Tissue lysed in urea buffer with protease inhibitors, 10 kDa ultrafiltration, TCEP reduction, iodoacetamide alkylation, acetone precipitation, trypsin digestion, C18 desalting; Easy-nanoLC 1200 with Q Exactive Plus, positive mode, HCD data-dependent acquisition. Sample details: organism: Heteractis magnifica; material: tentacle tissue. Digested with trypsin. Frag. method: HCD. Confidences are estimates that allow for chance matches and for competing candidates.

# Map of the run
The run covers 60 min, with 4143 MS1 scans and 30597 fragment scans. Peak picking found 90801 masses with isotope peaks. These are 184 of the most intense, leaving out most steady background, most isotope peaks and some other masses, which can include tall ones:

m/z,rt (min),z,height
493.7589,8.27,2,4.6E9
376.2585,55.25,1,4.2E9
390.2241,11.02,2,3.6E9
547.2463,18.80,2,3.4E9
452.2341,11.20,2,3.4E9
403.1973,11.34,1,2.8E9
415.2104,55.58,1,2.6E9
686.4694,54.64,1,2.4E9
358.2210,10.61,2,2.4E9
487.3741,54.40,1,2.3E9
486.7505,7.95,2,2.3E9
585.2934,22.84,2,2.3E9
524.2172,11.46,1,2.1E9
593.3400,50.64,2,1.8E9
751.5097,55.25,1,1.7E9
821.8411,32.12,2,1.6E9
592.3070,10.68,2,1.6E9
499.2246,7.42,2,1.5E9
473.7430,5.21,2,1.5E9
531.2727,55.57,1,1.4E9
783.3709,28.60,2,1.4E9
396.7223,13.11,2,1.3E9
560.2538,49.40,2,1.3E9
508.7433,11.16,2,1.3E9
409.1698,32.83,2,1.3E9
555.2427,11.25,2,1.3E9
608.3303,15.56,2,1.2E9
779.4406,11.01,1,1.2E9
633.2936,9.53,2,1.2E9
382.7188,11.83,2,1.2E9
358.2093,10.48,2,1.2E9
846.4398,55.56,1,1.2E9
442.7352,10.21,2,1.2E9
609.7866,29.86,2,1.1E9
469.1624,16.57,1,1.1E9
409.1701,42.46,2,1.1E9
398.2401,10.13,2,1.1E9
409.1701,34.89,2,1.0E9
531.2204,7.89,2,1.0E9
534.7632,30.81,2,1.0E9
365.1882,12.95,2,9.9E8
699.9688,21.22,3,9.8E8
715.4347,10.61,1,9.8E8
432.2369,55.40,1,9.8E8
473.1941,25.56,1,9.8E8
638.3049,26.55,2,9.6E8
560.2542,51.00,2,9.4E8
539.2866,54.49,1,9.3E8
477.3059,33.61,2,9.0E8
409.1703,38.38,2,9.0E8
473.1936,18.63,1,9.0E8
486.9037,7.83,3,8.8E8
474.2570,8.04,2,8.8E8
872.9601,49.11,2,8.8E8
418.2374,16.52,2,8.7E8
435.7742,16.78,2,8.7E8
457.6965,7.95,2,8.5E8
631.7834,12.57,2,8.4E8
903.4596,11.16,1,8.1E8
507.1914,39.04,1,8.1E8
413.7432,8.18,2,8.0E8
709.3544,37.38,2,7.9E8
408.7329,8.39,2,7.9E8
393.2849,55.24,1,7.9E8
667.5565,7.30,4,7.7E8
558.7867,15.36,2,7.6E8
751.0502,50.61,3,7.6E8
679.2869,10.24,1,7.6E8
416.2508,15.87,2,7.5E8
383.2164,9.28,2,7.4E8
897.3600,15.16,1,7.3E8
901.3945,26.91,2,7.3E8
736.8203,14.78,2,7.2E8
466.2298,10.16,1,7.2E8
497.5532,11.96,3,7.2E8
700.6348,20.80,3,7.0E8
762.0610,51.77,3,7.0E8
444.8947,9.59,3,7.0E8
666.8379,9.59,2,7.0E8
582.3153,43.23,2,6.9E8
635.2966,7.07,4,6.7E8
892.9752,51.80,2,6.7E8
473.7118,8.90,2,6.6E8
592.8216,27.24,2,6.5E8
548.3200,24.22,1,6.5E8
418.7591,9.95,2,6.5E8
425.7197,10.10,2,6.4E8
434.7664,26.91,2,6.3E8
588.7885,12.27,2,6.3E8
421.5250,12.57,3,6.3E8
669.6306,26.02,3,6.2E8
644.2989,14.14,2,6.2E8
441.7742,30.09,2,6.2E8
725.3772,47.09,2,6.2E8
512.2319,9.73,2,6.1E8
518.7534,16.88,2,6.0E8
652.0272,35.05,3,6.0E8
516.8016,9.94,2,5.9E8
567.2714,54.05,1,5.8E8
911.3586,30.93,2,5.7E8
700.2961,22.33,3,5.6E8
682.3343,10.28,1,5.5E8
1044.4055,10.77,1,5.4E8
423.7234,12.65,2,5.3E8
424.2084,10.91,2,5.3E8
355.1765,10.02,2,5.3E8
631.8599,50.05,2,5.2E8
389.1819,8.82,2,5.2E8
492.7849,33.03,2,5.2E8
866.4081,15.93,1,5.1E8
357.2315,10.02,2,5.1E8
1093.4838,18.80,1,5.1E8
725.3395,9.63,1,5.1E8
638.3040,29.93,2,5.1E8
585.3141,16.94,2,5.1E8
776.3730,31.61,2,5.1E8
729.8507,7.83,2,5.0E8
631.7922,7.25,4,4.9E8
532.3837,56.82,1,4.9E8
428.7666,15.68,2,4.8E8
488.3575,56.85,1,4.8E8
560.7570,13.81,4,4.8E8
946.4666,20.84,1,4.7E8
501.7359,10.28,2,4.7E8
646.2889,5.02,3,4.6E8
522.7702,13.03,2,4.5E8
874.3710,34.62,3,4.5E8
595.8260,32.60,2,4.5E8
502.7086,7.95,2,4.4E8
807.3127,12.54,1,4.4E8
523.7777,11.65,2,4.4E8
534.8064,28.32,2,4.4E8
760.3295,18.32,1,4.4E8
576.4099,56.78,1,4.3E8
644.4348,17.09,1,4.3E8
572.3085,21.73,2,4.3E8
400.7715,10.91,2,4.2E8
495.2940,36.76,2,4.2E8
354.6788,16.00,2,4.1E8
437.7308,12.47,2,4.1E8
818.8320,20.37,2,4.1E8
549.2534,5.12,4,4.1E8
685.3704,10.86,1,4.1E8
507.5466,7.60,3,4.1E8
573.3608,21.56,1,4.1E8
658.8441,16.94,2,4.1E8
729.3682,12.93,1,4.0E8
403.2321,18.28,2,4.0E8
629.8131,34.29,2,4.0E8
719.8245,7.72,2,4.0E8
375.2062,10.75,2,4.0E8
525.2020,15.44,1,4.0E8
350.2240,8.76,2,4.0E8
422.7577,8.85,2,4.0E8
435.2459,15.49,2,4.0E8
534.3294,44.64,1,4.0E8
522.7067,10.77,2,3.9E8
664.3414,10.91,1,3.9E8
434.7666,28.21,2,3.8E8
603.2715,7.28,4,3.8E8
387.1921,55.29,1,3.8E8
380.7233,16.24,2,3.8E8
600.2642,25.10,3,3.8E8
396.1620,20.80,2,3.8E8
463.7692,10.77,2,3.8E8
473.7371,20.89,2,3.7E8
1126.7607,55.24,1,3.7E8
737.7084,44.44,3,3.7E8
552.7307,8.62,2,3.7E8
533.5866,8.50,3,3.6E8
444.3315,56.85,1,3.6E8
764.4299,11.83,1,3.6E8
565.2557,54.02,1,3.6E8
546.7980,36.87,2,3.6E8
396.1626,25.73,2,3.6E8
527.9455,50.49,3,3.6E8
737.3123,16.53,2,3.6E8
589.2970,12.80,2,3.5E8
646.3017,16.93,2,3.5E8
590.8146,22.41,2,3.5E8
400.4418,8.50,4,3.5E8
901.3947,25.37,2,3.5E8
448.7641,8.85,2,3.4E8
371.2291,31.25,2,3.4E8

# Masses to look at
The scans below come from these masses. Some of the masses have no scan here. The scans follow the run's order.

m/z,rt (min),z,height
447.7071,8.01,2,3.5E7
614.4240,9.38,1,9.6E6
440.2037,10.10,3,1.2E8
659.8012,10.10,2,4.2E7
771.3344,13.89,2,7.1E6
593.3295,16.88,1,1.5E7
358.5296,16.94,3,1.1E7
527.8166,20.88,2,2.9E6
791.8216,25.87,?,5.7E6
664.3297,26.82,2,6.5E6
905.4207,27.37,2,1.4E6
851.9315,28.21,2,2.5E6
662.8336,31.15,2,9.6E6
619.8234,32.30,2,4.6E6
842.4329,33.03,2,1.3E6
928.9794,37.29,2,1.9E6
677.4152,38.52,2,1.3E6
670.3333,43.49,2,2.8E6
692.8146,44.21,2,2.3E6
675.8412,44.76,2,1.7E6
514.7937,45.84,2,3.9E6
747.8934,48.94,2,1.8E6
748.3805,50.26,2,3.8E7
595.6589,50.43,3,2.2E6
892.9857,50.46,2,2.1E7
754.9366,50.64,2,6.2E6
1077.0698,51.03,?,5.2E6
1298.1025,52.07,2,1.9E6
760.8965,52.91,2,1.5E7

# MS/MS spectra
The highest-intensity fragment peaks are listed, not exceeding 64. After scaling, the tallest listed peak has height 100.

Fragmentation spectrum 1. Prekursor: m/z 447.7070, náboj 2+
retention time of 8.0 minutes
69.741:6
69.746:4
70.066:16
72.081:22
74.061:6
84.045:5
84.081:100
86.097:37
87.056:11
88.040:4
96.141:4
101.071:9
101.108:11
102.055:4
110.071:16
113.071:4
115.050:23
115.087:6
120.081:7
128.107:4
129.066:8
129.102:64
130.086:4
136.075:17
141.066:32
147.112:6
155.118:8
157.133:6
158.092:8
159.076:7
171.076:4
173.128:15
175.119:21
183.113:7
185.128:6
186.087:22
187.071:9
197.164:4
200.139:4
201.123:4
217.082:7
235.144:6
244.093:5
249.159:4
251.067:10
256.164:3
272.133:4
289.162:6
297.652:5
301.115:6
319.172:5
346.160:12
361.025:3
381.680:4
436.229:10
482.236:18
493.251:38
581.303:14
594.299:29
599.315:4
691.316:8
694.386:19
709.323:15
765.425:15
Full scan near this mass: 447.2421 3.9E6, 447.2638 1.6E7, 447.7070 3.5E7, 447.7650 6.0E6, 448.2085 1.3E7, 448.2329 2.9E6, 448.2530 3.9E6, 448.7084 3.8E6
Explained peaks: 74.061 = immonium T; 87.056 = a(2); 88.040 = immonium D; 115.050 = b(2); 120.081 = immonium F; 158.092 = a(3); 175.119 = y(1); 186.087 = b(3); 244.093 = internal-GAD; 272.133 = y(2)-NH3; 289.162 = y(2); 297.652 = y(5)²⁺; 301.115 = b(4); 346.160 = y(6)-H2O²⁺; 381.680 = y(7)-H2O²⁺; 436.229 = y(3); 493.251 = y(4); 594.299 = y(5); 691.316 = y(6)-H2O; 709.323 = y(6)
Proposed peptide: GGADTGFNR
Match confidence: 0.99
Other contenders: -

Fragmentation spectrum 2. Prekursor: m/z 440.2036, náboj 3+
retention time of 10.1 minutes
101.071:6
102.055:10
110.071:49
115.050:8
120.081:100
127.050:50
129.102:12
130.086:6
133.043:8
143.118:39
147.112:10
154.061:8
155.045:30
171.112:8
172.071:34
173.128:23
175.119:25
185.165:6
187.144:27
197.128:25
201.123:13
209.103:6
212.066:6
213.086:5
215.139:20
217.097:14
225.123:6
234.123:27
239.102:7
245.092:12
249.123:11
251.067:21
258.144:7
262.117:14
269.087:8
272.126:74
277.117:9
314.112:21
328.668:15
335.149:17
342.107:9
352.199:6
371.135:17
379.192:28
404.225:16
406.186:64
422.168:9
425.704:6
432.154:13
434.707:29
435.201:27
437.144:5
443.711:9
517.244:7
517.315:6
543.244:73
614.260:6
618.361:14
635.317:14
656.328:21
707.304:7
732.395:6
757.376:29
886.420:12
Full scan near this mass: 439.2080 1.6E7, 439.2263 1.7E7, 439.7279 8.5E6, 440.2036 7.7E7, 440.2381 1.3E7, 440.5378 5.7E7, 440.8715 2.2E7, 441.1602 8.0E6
Explained peaks: 102.055 = immonium E; 110.071 = immonium H; 120.081 = immonium F; 133.043 = immonium C(cam); 154.061 = b(2)-H2O; 155.045 = b(2)-NH3; 172.071 = b(2); 175.119 = y(1); 187.144 = internal-TL-CO; 197.128 = internal-TL-H2O; 209.103 = internal-HA; 215.139 = internal-TL; 234.123 = internal-NF-CO; 249.123 = internal-FE-CO; 262.117 = internal-NF; 269.087 = b(3)-NH3; 272.126 = y(4)²⁺; 277.117 = internal-FE; 328.668 = y(5)²⁺; 335.149 = y(2); 352.199 = internal-TLH; 379.192 = y(6)²⁺; 406.186 = y(3); 434.707 = y(7)-H2O²⁺; 435.201 = y(7)-NH3²⁺; 443.711 = y(7)²⁺; 517.244 = y(8)²⁺; 543.244 = y(4); 656.328 = y(5); 757.376 = y(6); 886.420 = y(7)
Proposed peptide: GNNFETLHAC(cam)R
Match confidence: 0.99
Other contenders: -

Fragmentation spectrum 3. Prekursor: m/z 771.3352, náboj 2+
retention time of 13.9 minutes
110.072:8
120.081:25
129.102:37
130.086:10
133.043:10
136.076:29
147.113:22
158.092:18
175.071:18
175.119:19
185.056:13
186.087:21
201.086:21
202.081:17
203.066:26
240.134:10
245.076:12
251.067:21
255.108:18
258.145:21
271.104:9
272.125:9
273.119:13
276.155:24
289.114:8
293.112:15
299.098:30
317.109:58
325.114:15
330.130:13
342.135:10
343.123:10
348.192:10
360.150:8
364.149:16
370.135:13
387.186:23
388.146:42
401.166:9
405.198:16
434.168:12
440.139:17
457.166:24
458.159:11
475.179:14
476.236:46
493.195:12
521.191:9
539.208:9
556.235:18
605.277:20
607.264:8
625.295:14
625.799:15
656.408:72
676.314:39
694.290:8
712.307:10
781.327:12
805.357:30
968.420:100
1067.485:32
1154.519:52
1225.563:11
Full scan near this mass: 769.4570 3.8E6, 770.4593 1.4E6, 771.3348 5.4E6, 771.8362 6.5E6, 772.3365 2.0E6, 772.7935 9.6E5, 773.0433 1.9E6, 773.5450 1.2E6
Explained peaks: 129.102 = y(1)-H2O; 130.086 = y(1)-NH3; 136.076 = immonium Y; 147.113 = y(1); 158.092 = internal-NA-CO; 175.071 = a(2); 185.056 = b(2)-H2O; 186.087 = internal-NA; 201.086 = internal-EA; 202.081 = internal-SN; 203.066 = b(2); 255.108 = internal-SNA-H2O; 258.145 = y(2)-H2O; 272.125 = internal-AEA; 273.119 = internal-SNA; 276.155 = y(2); 289.114 = a(3); 293.112 = internal-YE; 299.098 = b(3)-H2O; 317.109 = b(3); 330.130 = internal-EAE; 360.150 = a(4); 364.149 = internal-YEA; 370.135 = b(4)-H2O; 387.186 = y(3)-H2O; 388.146 = b(4); 401.166 = internal-EAEA; 405.198 = y(3); 457.166 = b(5)-H2O; 475.179 = b(5); 476.236 = y(4); 493.195 = internal-YEAE; 556.235 = b(6)-H2O; 605.277 = y(5); 676.314 = y(6); 805.357 = y(7); 968.420 = y(8); 1067.485 = y(9); 1154.519 = y(10); 1225.563 = y(11)
Proposed peptide: DSNASVYEAEAEEK
Match confidence: 0.99
Other contenders: -

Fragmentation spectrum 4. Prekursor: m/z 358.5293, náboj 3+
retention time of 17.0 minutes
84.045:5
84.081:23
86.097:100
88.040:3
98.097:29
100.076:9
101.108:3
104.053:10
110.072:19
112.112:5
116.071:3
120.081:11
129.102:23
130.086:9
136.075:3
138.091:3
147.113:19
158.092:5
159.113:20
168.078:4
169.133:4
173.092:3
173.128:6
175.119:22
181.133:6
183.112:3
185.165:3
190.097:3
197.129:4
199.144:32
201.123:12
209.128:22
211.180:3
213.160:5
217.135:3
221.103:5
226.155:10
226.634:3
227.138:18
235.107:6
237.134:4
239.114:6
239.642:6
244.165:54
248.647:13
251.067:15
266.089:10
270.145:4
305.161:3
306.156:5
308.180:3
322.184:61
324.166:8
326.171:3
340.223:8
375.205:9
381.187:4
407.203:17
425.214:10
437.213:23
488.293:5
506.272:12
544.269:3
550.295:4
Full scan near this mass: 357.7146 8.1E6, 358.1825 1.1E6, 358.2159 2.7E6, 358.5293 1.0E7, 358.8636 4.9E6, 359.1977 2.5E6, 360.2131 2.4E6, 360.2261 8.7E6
Explained peaks: 86.097 = immonium L/I; 88.040 = immonium D; 110.072 = immonium H; 120.081 = immonium F; 158.092 = y(1)-NH3; 159.113 = a(2); 173.128 = internal-TV-CO; 175.119 = y(1); 183.112 = internal-TV-H2O; 185.165 = internal-VI-CO; 201.123 = internal-TV; 213.160 = internal-VI; 221.103 = internal-HT-H2O; 237.134 = internal-VH; 239.114 = internal-HT; 305.161 = y(2)-NH3; 306.156 = b(3)-H2O; 322.184 = y(2); 324.166 = b(3); 407.203 = b(4)-H2O; 425.214 = b(4); 437.213 = y(3); 506.272 = b(5)-H2O; 550.295 = y(4)
Proposed peptide: SVHTVIDFR
Match confidence: 0.99
Other contenders: -

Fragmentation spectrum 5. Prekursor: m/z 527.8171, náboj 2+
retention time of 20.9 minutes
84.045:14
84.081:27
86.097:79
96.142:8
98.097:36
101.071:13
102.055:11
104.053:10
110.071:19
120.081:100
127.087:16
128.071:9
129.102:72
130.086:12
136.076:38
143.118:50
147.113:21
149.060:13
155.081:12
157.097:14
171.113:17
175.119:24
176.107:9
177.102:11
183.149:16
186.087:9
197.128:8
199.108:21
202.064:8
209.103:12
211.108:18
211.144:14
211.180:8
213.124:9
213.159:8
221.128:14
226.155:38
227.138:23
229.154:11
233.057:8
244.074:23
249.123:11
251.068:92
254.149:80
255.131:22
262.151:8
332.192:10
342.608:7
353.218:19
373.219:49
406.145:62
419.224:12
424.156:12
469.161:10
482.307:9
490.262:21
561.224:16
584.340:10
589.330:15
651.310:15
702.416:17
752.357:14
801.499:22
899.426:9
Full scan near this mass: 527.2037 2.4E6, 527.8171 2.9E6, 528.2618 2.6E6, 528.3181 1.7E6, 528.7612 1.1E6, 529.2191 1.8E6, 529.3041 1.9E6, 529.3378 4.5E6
Explained peaks: 84.045 = immonium Q-NH3; 84.081 = immonium K-NH3; 86.097 = immonium L/I; 98.097 = a(1); 101.071 = immonium Q; 129.102 = y(1)-H2O; 130.086 = y(1)-NH3; 147.113 = y(1); 226.155 = a(2); 254.149 = b(2); 332.192 = y(3); 353.218 = b(3); 419.224 = y(4); 490.262 = y(5); 589.330 = y(6); 702.416 = y(7)
Proposed peptide: (+26)-VQVLVASGQK
Match confidence: 0.85
Other contenders: -

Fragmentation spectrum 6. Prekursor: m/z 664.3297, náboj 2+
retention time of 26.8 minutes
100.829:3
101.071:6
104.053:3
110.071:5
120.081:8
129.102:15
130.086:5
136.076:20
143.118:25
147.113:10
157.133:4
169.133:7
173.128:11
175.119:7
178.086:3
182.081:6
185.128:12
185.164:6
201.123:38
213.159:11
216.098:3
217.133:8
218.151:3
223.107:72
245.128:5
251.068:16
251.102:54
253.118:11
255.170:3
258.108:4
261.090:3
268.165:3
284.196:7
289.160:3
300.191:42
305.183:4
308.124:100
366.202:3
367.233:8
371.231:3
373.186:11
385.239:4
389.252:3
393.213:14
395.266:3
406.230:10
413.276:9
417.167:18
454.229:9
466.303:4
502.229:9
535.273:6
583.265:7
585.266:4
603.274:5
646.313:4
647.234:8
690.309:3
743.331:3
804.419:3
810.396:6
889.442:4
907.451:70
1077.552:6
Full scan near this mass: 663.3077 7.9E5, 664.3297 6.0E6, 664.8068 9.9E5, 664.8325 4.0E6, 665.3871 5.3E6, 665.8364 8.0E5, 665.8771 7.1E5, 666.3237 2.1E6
Explained peaks: 101.071 = immonium Q; 120.081 = immonium F; 129.102 = y(1)-H2O; 130.086 = y(1)-NH3; 136.076 = immonium Y; 147.113 = y(1); 201.123 = y(2)-NH3; 217.133 = internal-PF-CO; 218.151 = y(2); 223.107 = a(2); 245.128 = internal-PF; 251.102 = b(2); 258.108 = internal-QE; 268.165 = internal-GIP; 305.183 = y(3); 308.124 = b(3); 373.186 = internal-PFQ; 406.230 = y(4); 454.229 = y(8)²⁺; 502.229 = internal-PFQE; 535.273 = y(5); 603.274 = internal-PFQET; 690.309 = internal-PFQETS; 810.396 = y(7); 889.442 = y(8)-H2O; 907.451 = y(8); 1077.552 = y(10)
Proposed peptide: SYGIPFQETSAK
Match confidence: 0.99
Other contenders: -

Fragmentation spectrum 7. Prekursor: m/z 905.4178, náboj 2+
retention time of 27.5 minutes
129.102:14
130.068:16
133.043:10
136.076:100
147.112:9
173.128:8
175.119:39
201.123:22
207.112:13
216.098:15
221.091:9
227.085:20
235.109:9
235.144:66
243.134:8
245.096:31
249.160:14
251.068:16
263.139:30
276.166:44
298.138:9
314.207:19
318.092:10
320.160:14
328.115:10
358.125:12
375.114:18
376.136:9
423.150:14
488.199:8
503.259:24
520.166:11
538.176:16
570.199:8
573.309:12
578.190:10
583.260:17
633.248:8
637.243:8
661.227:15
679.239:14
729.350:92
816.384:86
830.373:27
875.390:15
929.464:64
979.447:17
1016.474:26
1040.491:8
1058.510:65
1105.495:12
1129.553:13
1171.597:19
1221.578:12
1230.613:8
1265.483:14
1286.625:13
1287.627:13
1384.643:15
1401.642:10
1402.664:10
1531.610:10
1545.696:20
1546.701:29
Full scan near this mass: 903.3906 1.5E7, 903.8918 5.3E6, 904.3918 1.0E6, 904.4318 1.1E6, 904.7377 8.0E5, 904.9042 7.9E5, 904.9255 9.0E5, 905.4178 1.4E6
Explained peaks: 136.076 = immonium Y; 173.128 = internal-LS-CO; 175.119 = y(1); 201.123 = internal-LS; 221.091 = internal-YG; 235.144 = a(2); 243.134 = internal-IE; 263.139 = b(2); 298.138 = internal-PEA; 318.092 = internal-SDD; 320.160 = b(3); 375.114 = internal-GSDD; 423.150 = internal-YGSD; 503.259 = y(4); 637.243 = b(6); 729.350 = y(6); 816.384 = y(7); 929.464 = y(8); 1040.491 = y(9)-H2O; 1058.510 = y(9); 1171.597 = y(10); 1286.625 = y(11); 1287.627 = y(11)+i; 1384.643 = y(12)-NH3; 1401.642 = y(12); 1545.696 = y(14); 1546.701 = y(14)+i
Proposed peptide: VYGSDDIELSPEAQER picked at isotope +2
Match confidence: 0.90
Other contenders: -

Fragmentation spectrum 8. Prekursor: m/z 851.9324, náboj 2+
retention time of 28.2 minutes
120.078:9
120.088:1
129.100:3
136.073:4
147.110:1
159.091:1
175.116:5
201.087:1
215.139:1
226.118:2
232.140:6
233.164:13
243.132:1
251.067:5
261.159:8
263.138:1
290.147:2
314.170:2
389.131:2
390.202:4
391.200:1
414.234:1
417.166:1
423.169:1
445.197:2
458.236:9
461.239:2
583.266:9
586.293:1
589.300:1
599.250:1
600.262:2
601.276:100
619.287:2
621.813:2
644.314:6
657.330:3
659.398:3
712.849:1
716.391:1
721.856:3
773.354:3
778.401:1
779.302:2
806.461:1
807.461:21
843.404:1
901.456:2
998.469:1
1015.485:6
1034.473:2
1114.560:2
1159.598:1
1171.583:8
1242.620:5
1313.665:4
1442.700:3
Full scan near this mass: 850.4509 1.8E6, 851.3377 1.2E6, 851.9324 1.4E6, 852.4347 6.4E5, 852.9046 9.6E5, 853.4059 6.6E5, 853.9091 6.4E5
Explained peaks: 120.078 = immonium F; 159.091 = immonium W; 175.116 = y(1); 232.140 = y(2); 233.164 = a(2); 261.159 = b(2); 314.170 = internal-LEA; 390.202 = b(3); 458.236 = y(4); 461.239 = b(4); 586.293 = y(10)²⁺; 589.300 = b(6); 621.813 = y(11)²⁺; 644.314 = y(5); 657.330 = y(12)²⁺; 712.849 = y(13)-H2O²⁺; 721.856 = y(13)²⁺; 773.354 = y(6); 778.401 = y(14)²⁺; 901.456 = y(7); 998.469 = y(8)-NH3; 1015.485 = y(8); 1114.560 = y(9); 1171.583 = y(10); 1242.620 = y(11); 1313.665 = y(12); 1442.700 = y(13)
Proposed peptide: FLEAAGVNKEWPEGR
Match confidence: 0.99
Other contenders: -

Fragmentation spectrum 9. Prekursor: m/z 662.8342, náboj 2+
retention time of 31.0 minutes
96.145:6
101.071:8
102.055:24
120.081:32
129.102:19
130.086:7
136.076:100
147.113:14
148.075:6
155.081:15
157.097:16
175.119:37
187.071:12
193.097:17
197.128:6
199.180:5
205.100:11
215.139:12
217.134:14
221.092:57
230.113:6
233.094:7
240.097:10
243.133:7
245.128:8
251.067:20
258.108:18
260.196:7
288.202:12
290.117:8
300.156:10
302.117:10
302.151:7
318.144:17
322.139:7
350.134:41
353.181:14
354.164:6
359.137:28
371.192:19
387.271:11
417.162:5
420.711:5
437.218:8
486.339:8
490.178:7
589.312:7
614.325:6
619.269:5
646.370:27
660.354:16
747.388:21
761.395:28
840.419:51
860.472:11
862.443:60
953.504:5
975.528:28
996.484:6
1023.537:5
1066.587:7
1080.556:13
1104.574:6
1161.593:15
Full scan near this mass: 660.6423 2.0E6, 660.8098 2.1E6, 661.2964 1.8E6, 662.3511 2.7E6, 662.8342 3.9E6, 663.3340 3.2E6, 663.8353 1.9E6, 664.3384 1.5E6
Explained peaks: 102.055 = immonium E; 136.076 = immonium Y; 175.119 = y(1); 187.071 = internal-GE; 193.097 = a(2); 197.128 = internal-LT-H2O; 215.139 = internal-LT; 221.092 = b(2); 243.133 = internal-EL; 288.202 = y(2); 300.156 = internal-GEL; 322.139 = a(3); 350.134 = b(3); 387.271 = y(3); 486.339 = y(4); 646.370 = y(5); 761.395 = y(6); 862.443 = y(7); 975.528 = y(8); 1104.574 = y(9); 1161.593 = y(10)
Proposed peptide: YGELTDC(cam)VVIR
Match confidence: 0.99
Other contenders: -

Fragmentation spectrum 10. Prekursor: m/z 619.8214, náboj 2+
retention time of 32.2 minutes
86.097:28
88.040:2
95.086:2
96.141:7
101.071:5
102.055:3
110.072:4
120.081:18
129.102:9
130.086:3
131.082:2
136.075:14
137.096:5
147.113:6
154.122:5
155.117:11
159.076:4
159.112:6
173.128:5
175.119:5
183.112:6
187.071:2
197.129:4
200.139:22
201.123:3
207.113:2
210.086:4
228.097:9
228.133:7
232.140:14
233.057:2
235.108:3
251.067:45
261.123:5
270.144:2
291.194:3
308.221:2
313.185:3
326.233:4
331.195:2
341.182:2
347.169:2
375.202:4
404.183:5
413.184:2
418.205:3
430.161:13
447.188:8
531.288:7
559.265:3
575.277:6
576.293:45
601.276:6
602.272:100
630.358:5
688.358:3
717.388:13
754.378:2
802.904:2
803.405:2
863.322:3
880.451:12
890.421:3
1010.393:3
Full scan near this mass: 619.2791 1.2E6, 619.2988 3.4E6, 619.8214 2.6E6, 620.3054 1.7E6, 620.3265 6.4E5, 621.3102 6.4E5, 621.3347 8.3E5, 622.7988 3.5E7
Explained peaks: 86.097 = immonium L/I; 88.040 = immonium D; 131.082 = a(2); 136.075 = immonium Y; 159.076 = b(2); 175.119 = y(1); 228.097 = b(3)-H2O; 232.140 = y(2); 341.182 = b(4)-H2O; 347.169 = y(3); 418.205 = y(4); 531.288 = y(5); 630.358 = y(6); 717.388 = y(7); 880.451 = y(8)
Proposed peptide: ASSLYSVIADGR
Match confidence: 0.99
Other contenders: -

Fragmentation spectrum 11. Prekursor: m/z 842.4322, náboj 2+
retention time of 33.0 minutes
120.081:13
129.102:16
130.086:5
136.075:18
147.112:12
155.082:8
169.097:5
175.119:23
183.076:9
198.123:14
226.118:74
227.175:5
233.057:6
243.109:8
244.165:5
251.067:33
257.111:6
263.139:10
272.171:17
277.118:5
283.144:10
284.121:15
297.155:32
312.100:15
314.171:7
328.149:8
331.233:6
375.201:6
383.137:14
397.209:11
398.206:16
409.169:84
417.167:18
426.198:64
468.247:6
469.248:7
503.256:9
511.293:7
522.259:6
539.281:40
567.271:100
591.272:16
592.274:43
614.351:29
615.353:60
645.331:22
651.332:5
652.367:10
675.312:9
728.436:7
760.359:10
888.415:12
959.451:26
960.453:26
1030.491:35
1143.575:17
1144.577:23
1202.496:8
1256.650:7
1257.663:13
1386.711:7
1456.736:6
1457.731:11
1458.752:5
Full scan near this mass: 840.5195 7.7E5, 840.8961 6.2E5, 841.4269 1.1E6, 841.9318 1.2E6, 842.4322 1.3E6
Explained peaks: 175.119 = y(1); 375.201 = y(3); 503.256 = y(5); 645.331 = y(7); 760.359 = y(8); 888.415 = y(9); 959.451 = y(10); 960.453 = y(10)+i; 1030.491 = y(11); 1143.575 = y(12); 1144.577 = y(12)+i; 1256.650 = y(13); 1456.736 = y(15)
Proposed peptide: VQAELLAAQDAAGAAER
Match confidence: 0.90
Other contenders: -

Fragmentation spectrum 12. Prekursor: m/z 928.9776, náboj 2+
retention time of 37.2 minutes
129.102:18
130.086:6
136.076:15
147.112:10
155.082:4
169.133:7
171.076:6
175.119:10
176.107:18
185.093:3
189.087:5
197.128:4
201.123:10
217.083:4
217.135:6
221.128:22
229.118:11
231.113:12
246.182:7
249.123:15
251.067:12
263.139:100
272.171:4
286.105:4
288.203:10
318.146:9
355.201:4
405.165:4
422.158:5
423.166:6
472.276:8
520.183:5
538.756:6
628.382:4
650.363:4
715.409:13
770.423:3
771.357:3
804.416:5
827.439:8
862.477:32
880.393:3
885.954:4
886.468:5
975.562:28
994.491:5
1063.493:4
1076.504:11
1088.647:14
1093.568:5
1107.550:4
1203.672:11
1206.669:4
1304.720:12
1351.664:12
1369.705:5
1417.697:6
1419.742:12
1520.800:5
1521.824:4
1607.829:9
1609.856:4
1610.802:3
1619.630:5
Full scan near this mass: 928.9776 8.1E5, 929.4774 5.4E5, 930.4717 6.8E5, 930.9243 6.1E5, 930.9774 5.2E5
Explained peaks: 129.102 = y(1)-H2O; 130.086 = y(1)-NH3; 147.112 = y(1); 221.128 = a(2); 231.113 = b(2)-H2O; 246.182 = y(2); 249.123 = b(2); 318.146 = b(3)-H2O; 472.276 = y(4); 628.382 = y(5); 715.409 = y(6); 804.416 = y(14)²⁺; 862.477 = y(7); 975.562 = y(8); 1088.647 = y(9); 1203.672 = y(10); 1304.720 = y(11); 1419.742 = y(12); 1520.800 = y(13); 1607.829 = y(14)
Proposed peptide: FTSTDTDIIFSRPEVK picked at isotope +1
Match confidence: 0.99
Other contenders: -

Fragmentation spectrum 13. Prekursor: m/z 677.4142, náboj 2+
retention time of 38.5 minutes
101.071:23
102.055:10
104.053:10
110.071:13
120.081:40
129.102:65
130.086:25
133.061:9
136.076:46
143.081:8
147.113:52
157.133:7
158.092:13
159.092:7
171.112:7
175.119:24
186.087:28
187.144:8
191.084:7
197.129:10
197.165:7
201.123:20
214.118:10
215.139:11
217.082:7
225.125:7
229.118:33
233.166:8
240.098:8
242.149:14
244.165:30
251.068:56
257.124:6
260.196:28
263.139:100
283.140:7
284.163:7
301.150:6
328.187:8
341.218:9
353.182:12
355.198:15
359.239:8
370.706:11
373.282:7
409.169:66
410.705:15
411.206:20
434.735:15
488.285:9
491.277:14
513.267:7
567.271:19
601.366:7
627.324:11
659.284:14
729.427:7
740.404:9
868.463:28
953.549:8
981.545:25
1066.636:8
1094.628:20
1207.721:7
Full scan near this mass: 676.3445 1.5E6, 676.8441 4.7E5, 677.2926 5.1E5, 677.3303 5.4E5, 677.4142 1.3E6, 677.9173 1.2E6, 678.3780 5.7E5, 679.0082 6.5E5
Explained peaks: none
Proposed peptide: no reliable match

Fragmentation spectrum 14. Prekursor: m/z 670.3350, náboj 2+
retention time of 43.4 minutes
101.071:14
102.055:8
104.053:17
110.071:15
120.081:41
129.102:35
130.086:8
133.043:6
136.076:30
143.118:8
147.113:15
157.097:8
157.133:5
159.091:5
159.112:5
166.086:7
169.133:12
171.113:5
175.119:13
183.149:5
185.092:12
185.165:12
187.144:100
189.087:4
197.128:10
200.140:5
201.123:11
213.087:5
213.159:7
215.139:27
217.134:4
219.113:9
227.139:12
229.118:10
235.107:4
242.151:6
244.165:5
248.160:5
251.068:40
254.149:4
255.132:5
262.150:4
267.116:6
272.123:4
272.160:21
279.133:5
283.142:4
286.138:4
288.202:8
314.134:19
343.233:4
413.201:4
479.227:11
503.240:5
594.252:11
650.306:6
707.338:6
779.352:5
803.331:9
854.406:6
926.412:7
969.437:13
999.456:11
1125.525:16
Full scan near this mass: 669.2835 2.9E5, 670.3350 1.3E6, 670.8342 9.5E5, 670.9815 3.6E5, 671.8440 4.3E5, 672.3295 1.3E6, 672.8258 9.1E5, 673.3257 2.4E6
Explained peaks: 120.081 = immonium F; 129.102 = y(1)-H2O; 130.086 = y(1)-NH3; 133.043 = immonium C(cam); 147.113 = y(1); 187.144 = a(2); 197.128 = b(2)-H2O; 215.139 = b(2); 244.165 = a(3); 248.160 = y(2); 254.149 = b(3)-H2O; 272.123 = internal-GVD; 272.160 = b(3); 479.227 = y(4); 594.252 = y(5); 707.338 = y(6); 854.406 = y(7); 969.437 = y(8); 1125.525 = y(10)
Proposed peptide: TLGVDFIDC(cam)ATK
Match confidence: 0.99
Other contenders: -

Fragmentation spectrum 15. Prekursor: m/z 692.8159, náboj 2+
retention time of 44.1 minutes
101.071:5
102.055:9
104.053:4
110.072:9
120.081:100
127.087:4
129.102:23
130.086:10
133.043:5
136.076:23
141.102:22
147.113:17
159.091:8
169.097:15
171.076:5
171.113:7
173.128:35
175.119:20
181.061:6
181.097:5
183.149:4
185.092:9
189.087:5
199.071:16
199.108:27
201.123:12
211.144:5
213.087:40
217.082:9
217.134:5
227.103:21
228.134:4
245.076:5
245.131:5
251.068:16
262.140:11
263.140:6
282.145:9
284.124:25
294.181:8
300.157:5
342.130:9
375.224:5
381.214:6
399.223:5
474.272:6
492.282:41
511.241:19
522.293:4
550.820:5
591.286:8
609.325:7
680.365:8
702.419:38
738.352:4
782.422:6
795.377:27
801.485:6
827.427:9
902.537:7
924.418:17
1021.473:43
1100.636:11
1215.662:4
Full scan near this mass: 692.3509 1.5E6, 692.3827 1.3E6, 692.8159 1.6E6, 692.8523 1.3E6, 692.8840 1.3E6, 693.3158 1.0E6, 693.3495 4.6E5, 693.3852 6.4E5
Explained peaks: 102.055 = a(1); 120.081 = immonium F; 159.091 = immonium W; 175.119 = y(1); 189.087 = a(2); 199.071 = b(2)-H2O; 217.082 = b(2); 284.124 = internal-PEG; 511.241 = y(8)²⁺; 591.286 = y(4); 738.352 = y(5); 795.377 = y(6); 924.418 = y(7); 1021.473 = y(8)
Proposed peptide: ESFPEGFTWER
Match confidence: 0.99
Other contenders: -

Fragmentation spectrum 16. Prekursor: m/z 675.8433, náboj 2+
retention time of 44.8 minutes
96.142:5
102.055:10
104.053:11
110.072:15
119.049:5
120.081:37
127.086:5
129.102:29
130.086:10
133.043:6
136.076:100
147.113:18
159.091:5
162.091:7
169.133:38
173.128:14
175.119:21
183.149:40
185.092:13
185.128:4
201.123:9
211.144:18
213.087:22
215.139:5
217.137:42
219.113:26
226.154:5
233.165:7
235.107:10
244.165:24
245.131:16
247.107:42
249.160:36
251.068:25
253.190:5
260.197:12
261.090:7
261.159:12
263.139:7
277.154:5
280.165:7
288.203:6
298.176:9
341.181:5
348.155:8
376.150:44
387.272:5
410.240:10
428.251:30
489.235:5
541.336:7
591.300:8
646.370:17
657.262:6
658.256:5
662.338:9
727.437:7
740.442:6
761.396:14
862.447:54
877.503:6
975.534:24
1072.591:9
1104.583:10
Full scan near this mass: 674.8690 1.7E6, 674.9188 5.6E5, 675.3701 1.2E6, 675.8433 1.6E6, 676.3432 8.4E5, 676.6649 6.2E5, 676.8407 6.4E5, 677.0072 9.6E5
Relative to scan 9, this peptide measures about 26.02 Da heavier. Shared peaks include that scan's y(1), y(2), y(3), y(5), y(6), y(7) and y(8). Moved by the same mass: that scan's b(2) to 247.107, b(3) to 376.150.
Explained peaks: 102.055 = immonium E; 133.043 = immonium C(cam); 136.076 = immonium Y; 162.091 = a(1); 175.119 = y(1); 219.113 = a(2); 247.107 = b(2); 288.203 = y(2); 348.155 = a(3); 376.150 = b(3); 387.272 = y(3); 489.235 = b(4); 646.370 = y(5); 761.396 = y(6); 862.447 = y(7); 975.534 = y(8)
Proposed peptide: (+26)-YGELTDC(cam)VVIR
Match confidence: 0.85
Other contenders: -

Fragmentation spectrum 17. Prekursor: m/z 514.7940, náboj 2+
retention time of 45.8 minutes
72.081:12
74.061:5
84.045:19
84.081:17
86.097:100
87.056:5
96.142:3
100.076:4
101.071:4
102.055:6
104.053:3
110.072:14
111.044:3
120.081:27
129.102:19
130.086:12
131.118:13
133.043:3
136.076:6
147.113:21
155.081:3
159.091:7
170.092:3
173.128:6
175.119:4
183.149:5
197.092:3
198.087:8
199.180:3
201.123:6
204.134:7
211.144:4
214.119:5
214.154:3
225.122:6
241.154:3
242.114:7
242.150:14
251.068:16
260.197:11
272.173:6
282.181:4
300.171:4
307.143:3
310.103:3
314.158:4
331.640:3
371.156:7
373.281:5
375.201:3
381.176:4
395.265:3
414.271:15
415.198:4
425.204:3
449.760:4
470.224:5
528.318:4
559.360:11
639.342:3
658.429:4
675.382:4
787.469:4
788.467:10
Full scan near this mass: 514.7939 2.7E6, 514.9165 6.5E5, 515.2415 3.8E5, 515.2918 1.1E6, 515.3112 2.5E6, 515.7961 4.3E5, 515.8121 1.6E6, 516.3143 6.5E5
Explained peaks: 72.081 = immonium V; 74.061 = immonium T; 84.045 = immonium E-H2O; 84.081 = immonium K-NH3; 86.097 = immonium L/I; 87.056 = immonium N; 100.076 = a(1); 102.055 = immonium E; 129.102 = y(1)-H2O; 130.086 = y(1)-NH3; 147.113 = y(1); 159.091 = immonium W; 214.119 = a(2); 242.114 = b(2); 260.197 = y(2); 371.156 = b(3); 373.281 = y(3); 415.198 = internal-EVW; 470.224 = b(4); 559.360 = y(4); 658.429 = y(5); 787.469 = y(6)
Proposed peptide: (+26)-TNEVWLIK
Match confidence: 0.85
Other contenders: -

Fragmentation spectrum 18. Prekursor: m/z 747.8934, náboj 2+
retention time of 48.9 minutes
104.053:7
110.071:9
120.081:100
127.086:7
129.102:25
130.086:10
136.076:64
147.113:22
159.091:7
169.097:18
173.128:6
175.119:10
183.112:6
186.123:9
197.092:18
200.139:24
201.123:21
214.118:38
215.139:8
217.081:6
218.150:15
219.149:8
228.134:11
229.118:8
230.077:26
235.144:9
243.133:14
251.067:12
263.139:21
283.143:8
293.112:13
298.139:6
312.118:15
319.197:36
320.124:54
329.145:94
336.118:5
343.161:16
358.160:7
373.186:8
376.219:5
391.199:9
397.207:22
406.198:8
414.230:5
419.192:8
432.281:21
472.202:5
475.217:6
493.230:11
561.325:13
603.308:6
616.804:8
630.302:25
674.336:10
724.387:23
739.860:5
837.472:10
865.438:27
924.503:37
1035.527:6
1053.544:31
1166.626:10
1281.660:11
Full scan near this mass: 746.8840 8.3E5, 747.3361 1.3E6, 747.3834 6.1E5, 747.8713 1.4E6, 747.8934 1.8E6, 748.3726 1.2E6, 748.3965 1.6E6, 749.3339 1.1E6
Explained peaks: 129.102 = y(1)-H2O; 130.086 = y(1)-NH3; 136.076 = immonium Y; 147.113 = y(1); 186.123 = a(2); 197.092 = b(2)-NH3; 200.139 = y(2)-H2O; 201.123 = y(2)-NH3; 214.118 = b(2); 215.139 = internal-IT; 217.081 = internal-ES; 218.150 = y(2); 229.118 = internal-DL; 230.077 = internal-ND; 243.133 = internal-LE; 293.112 = internal-YE; 312.118 = b(3)-NH3; 319.197 = y(3); 329.145 = b(3); 343.161 = internal-NDL; 358.160 = internal-DLE; 406.198 = internal-LYE; 432.281 = y(4); 472.202 = internal-NDLE; 493.230 = internal-ESLY; 561.325 = y(5); 724.387 = y(6); 837.472 = y(7); 924.503 = y(8); 1035.527 = y(9)-H2O; 1053.544 = y(9); 1166.626 = y(10); 1281.660 = y(11)
Proposed peptide: VNDLESLYEITAK
Match confidence: 0.90
Other contenders: -

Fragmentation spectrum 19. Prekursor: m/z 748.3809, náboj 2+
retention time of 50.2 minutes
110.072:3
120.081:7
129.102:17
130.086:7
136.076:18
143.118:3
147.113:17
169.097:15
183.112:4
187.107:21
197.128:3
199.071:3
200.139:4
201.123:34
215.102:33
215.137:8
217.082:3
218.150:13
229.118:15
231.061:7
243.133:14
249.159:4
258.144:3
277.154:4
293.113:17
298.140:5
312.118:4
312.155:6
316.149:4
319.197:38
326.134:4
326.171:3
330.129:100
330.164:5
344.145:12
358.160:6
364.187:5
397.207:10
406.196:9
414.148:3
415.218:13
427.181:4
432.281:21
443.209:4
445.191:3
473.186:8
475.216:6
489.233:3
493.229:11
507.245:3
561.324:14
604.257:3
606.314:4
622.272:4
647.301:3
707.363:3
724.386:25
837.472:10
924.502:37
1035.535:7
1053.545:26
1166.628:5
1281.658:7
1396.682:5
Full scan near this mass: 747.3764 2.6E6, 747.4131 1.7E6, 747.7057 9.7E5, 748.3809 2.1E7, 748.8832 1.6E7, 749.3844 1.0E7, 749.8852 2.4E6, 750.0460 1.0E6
Compared with scan 18, this peptide measures about 0.97 Da heavier. Shared peaks include that scan's y(4), y(5), y(6), y(7), y(8), y(9), y(10) and y(11). Moved by the same mass: scan 18's b(3) to 330.129.
Explained peaks: 129.102 = y(1)-H2O; 130.086 = y(1)-NH3; 136.076 = immonium Y; 147.113 = y(1); 187.107 = a(2); 197.128 = internal-IT-H2O; 199.071 = internal-ES-H2O; 200.139 = y(2)-H2O; 201.123 = y(2)-NH3; 215.102 = b(2); 215.137 = internal-IT; 217.082 = internal-ES; 218.150 = y(2); 229.118 = internal-DL; 231.061 = internal-N(deam)D; 243.133 = internal-LE; 249.159 = internal-LY-CO; 277.154 = internal-LY; 293.113 = internal-YE; 312.118 = b(3)-H2O; 312.155 = internal-LES-H2O; 319.197 = y(3); 330.129 = b(3); 330.164 = internal-LES; 344.145 = internal-N(deam)DL; 358.160 = internal-DLE; 364.187 = internal-SLY; 406.196 = internal-LYE; 415.218 = a(4); 432.281 = y(4); 443.209 = b(4); 445.191 = internal-DLES; 473.186 = internal-N(deam)DLE; 493.229 = internal-ESLY; 507.245 = internal-YEIT; 561.324 = y(5); 707.363 = y(6)-NH3; 724.386 = y(6); 837.472 = y(7); 924.502 = y(8); 1035.535 = y(9)-H2O; 1053.545 = y(9); 1166.628 = y(10); 1281.658 = y(11); 1396.682 = y(12)
Proposed peptide: VN(deam)DLESLYEITAK
Match confidence: 0.99
Other contenders: -

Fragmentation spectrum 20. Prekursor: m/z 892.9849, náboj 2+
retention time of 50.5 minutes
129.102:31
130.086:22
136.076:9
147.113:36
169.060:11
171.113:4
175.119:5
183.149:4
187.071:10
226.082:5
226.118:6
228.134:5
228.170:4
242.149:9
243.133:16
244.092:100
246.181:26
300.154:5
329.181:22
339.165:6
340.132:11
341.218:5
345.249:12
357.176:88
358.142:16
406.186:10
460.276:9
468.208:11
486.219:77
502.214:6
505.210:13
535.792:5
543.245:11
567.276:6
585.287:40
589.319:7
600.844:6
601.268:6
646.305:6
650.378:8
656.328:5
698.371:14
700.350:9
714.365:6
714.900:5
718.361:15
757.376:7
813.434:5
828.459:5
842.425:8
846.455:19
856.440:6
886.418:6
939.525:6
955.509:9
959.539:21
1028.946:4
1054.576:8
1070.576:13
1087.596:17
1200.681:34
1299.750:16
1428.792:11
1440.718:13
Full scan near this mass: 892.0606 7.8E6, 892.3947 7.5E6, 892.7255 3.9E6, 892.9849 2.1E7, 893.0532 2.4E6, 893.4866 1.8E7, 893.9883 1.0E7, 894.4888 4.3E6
Explained peaks: 129.102 = y(1)-H2O; 130.086 = y(1)-NH3; 147.113 = y(1); 169.060 = b(2)-H2O; 171.113 = internal-GL; 187.071 = b(2); 226.082 = b(3)-H2O; 228.134 = internal-GGL; 228.170 = y(2)-H2O; 242.149 = internal-LQ; 243.133 = internal-LE; 244.092 = b(3); 246.181 = y(2); 300.154 = internal-GLE; 329.181 = a(4); 339.165 = b(4)-H2O; 341.218 = internal-VLQ; 345.249 = y(3); 357.176 = b(4); 460.276 = y(4); 468.208 = b(5)-H2O; 486.219 = b(5); 502.214 = internal-KEED; 535.792 = y(9)-NH3²⁺; 567.276 = b(6)-H2O; 585.287 = b(6); 589.319 = y(5); 600.844 = y(10)²⁺; 650.378 = y(11)²⁺; 698.371 = b(7); 700.350 = y(6)-H2O; 714.900 = y(12)²⁺; 718.361 = y(6); 828.459 = y(15)²⁺; 846.455 = y(7); 959.539 = y(8); 1070.576 = y(9)-NH3; 1087.596 = y(9); 1200.681 = y(10); 1299.750 = y(11); 1428.792 = y(12); 1440.718 = b(13)
Proposed peptide: (ac)-SGGLEVLQLKEEDVVK
Match confidence: 0.99
Other contenders: -

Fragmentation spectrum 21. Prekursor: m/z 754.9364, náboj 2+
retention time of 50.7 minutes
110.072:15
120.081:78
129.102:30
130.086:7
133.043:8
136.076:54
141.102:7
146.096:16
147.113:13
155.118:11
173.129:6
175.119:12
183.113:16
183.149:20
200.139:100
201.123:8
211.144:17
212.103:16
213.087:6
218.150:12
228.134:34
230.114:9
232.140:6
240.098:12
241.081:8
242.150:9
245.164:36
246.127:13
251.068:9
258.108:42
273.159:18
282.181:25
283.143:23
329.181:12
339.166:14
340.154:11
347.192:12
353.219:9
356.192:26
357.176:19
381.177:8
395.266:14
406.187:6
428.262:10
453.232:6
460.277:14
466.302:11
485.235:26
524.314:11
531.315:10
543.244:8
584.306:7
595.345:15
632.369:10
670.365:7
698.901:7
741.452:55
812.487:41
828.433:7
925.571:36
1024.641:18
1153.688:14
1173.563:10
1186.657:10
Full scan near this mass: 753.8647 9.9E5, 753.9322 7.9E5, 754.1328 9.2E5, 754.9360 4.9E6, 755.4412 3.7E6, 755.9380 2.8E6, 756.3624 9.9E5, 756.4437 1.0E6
Explained peaks: none
Proposed peptide: not identified

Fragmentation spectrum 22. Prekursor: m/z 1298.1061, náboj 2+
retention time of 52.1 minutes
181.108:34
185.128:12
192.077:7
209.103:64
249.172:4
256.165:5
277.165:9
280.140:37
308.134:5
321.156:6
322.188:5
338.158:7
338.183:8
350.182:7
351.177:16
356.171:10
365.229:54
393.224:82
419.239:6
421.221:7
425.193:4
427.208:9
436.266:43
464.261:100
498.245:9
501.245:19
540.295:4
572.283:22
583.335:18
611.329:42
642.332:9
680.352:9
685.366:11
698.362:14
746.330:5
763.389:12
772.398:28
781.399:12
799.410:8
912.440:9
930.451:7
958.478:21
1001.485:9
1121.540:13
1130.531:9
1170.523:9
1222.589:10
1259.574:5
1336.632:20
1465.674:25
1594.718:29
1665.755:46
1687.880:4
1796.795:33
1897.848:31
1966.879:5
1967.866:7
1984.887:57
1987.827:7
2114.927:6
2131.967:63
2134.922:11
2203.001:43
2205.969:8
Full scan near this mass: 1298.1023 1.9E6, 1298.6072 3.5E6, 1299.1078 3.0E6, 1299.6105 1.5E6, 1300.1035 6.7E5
Explained peaks: none
Proposed peptide: no peptide assigned

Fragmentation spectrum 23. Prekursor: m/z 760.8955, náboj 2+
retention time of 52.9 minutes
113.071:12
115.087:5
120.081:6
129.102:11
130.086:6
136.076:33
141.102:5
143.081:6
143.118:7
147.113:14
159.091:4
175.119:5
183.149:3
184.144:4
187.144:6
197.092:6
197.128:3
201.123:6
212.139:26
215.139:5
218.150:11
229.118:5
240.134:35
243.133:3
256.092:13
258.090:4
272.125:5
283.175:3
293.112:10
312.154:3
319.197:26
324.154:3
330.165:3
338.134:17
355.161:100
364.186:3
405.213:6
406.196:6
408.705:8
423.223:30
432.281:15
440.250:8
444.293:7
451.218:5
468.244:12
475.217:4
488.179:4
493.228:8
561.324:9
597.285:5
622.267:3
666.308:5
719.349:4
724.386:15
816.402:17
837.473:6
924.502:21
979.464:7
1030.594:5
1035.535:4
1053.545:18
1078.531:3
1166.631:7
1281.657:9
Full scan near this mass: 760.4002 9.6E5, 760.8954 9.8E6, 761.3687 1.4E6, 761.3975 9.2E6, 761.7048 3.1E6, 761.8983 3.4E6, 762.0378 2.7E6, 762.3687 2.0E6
Against scan 18, the neutral mass is about 26.00 Da heavier. Shared peaks include that scan's y(4), y(5), y(6), y(7), y(8), y(9), y(10) and y(11).
Explained peaks: 129.102 = y(1)-H2O; 130.086 = y(1)-NH3; 136.076 = immonium Y; 147.113 = y(1); 187.144 = internal-IT-CO; 197.128 = internal-IT-H2O; 201.123 = y(2)-NH3; 212.139 = a(2); 215.139 = internal-IT; 218.150 = y(2); 229.118 = internal-DL; 240.134 = b(2); 243.133 = internal-LE; 293.112 = internal-YE; 312.154 = internal-LES-H2O; 319.197 = y(3); 330.165 = internal-LES; 338.134 = b(3)-NH3; 355.161 = b(3); 364.186 = internal-SLY; 406.196 = internal-LYE; 432.281 = y(4); 440.250 = a(4); 451.218 = b(4)-NH3; 468.244 = b(4); 493.228 = internal-ESLY; 561.324 = y(5); 597.285 = b(5); 666.308 = b(6)-H2O; 724.386 = y(6); 837.473 = y(7); 924.502 = y(8); 1035.535 = y(9)-H2O; 1053.545 = y(9); 1166.631 = y(10); 1281.657 = y(11)
Proposed peptide: (+26)-VNDLESLYEITAK
Match confidence: 0.80
Other contenders: -

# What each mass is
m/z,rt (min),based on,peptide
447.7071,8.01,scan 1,GGADTGFNR
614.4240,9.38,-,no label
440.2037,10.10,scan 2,GNNFETLHAC(cam)R
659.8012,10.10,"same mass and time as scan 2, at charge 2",GNNFETLHAC(cam)R
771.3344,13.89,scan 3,DSNASVYEAEAEEK
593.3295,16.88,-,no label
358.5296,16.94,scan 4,SVHTVIDFR
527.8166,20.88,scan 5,(+26)-VQVLVASGQK
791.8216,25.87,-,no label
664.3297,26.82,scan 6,SYGIPFQETSAK
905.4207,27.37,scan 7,VYGSDDIELSPEAQER picked at isotope +2
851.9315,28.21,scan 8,FLEAAGVNKEWPEGR
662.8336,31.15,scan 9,YGELTDC(cam)VVIR
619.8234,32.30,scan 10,ASSLYSVIADGR
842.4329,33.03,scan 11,VQAELLAAQDAAGAAER
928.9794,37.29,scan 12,FTSTDTDIIFSRPEVK picked at isotope +1
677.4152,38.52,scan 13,no label
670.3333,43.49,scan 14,TLGVDFIDC(cam)ATK
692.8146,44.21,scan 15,ESFPEGFTWER
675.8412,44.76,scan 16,(+26)-YGELTDC(cam)VVIR
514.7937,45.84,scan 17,(+26)-TNEVWLIK
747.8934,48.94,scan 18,VNDLESLYEITAK
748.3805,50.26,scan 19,VN(deam)DLESLYEITAK
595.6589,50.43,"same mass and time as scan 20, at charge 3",(ac)-SGGLEVLQLKEEDVVK
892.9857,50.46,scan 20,(ac)-SGGLEVLQLKEEDVVK
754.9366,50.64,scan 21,no label
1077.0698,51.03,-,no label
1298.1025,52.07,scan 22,no label
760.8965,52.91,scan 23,(+26)-VNDLESLYEITAK (uncertain)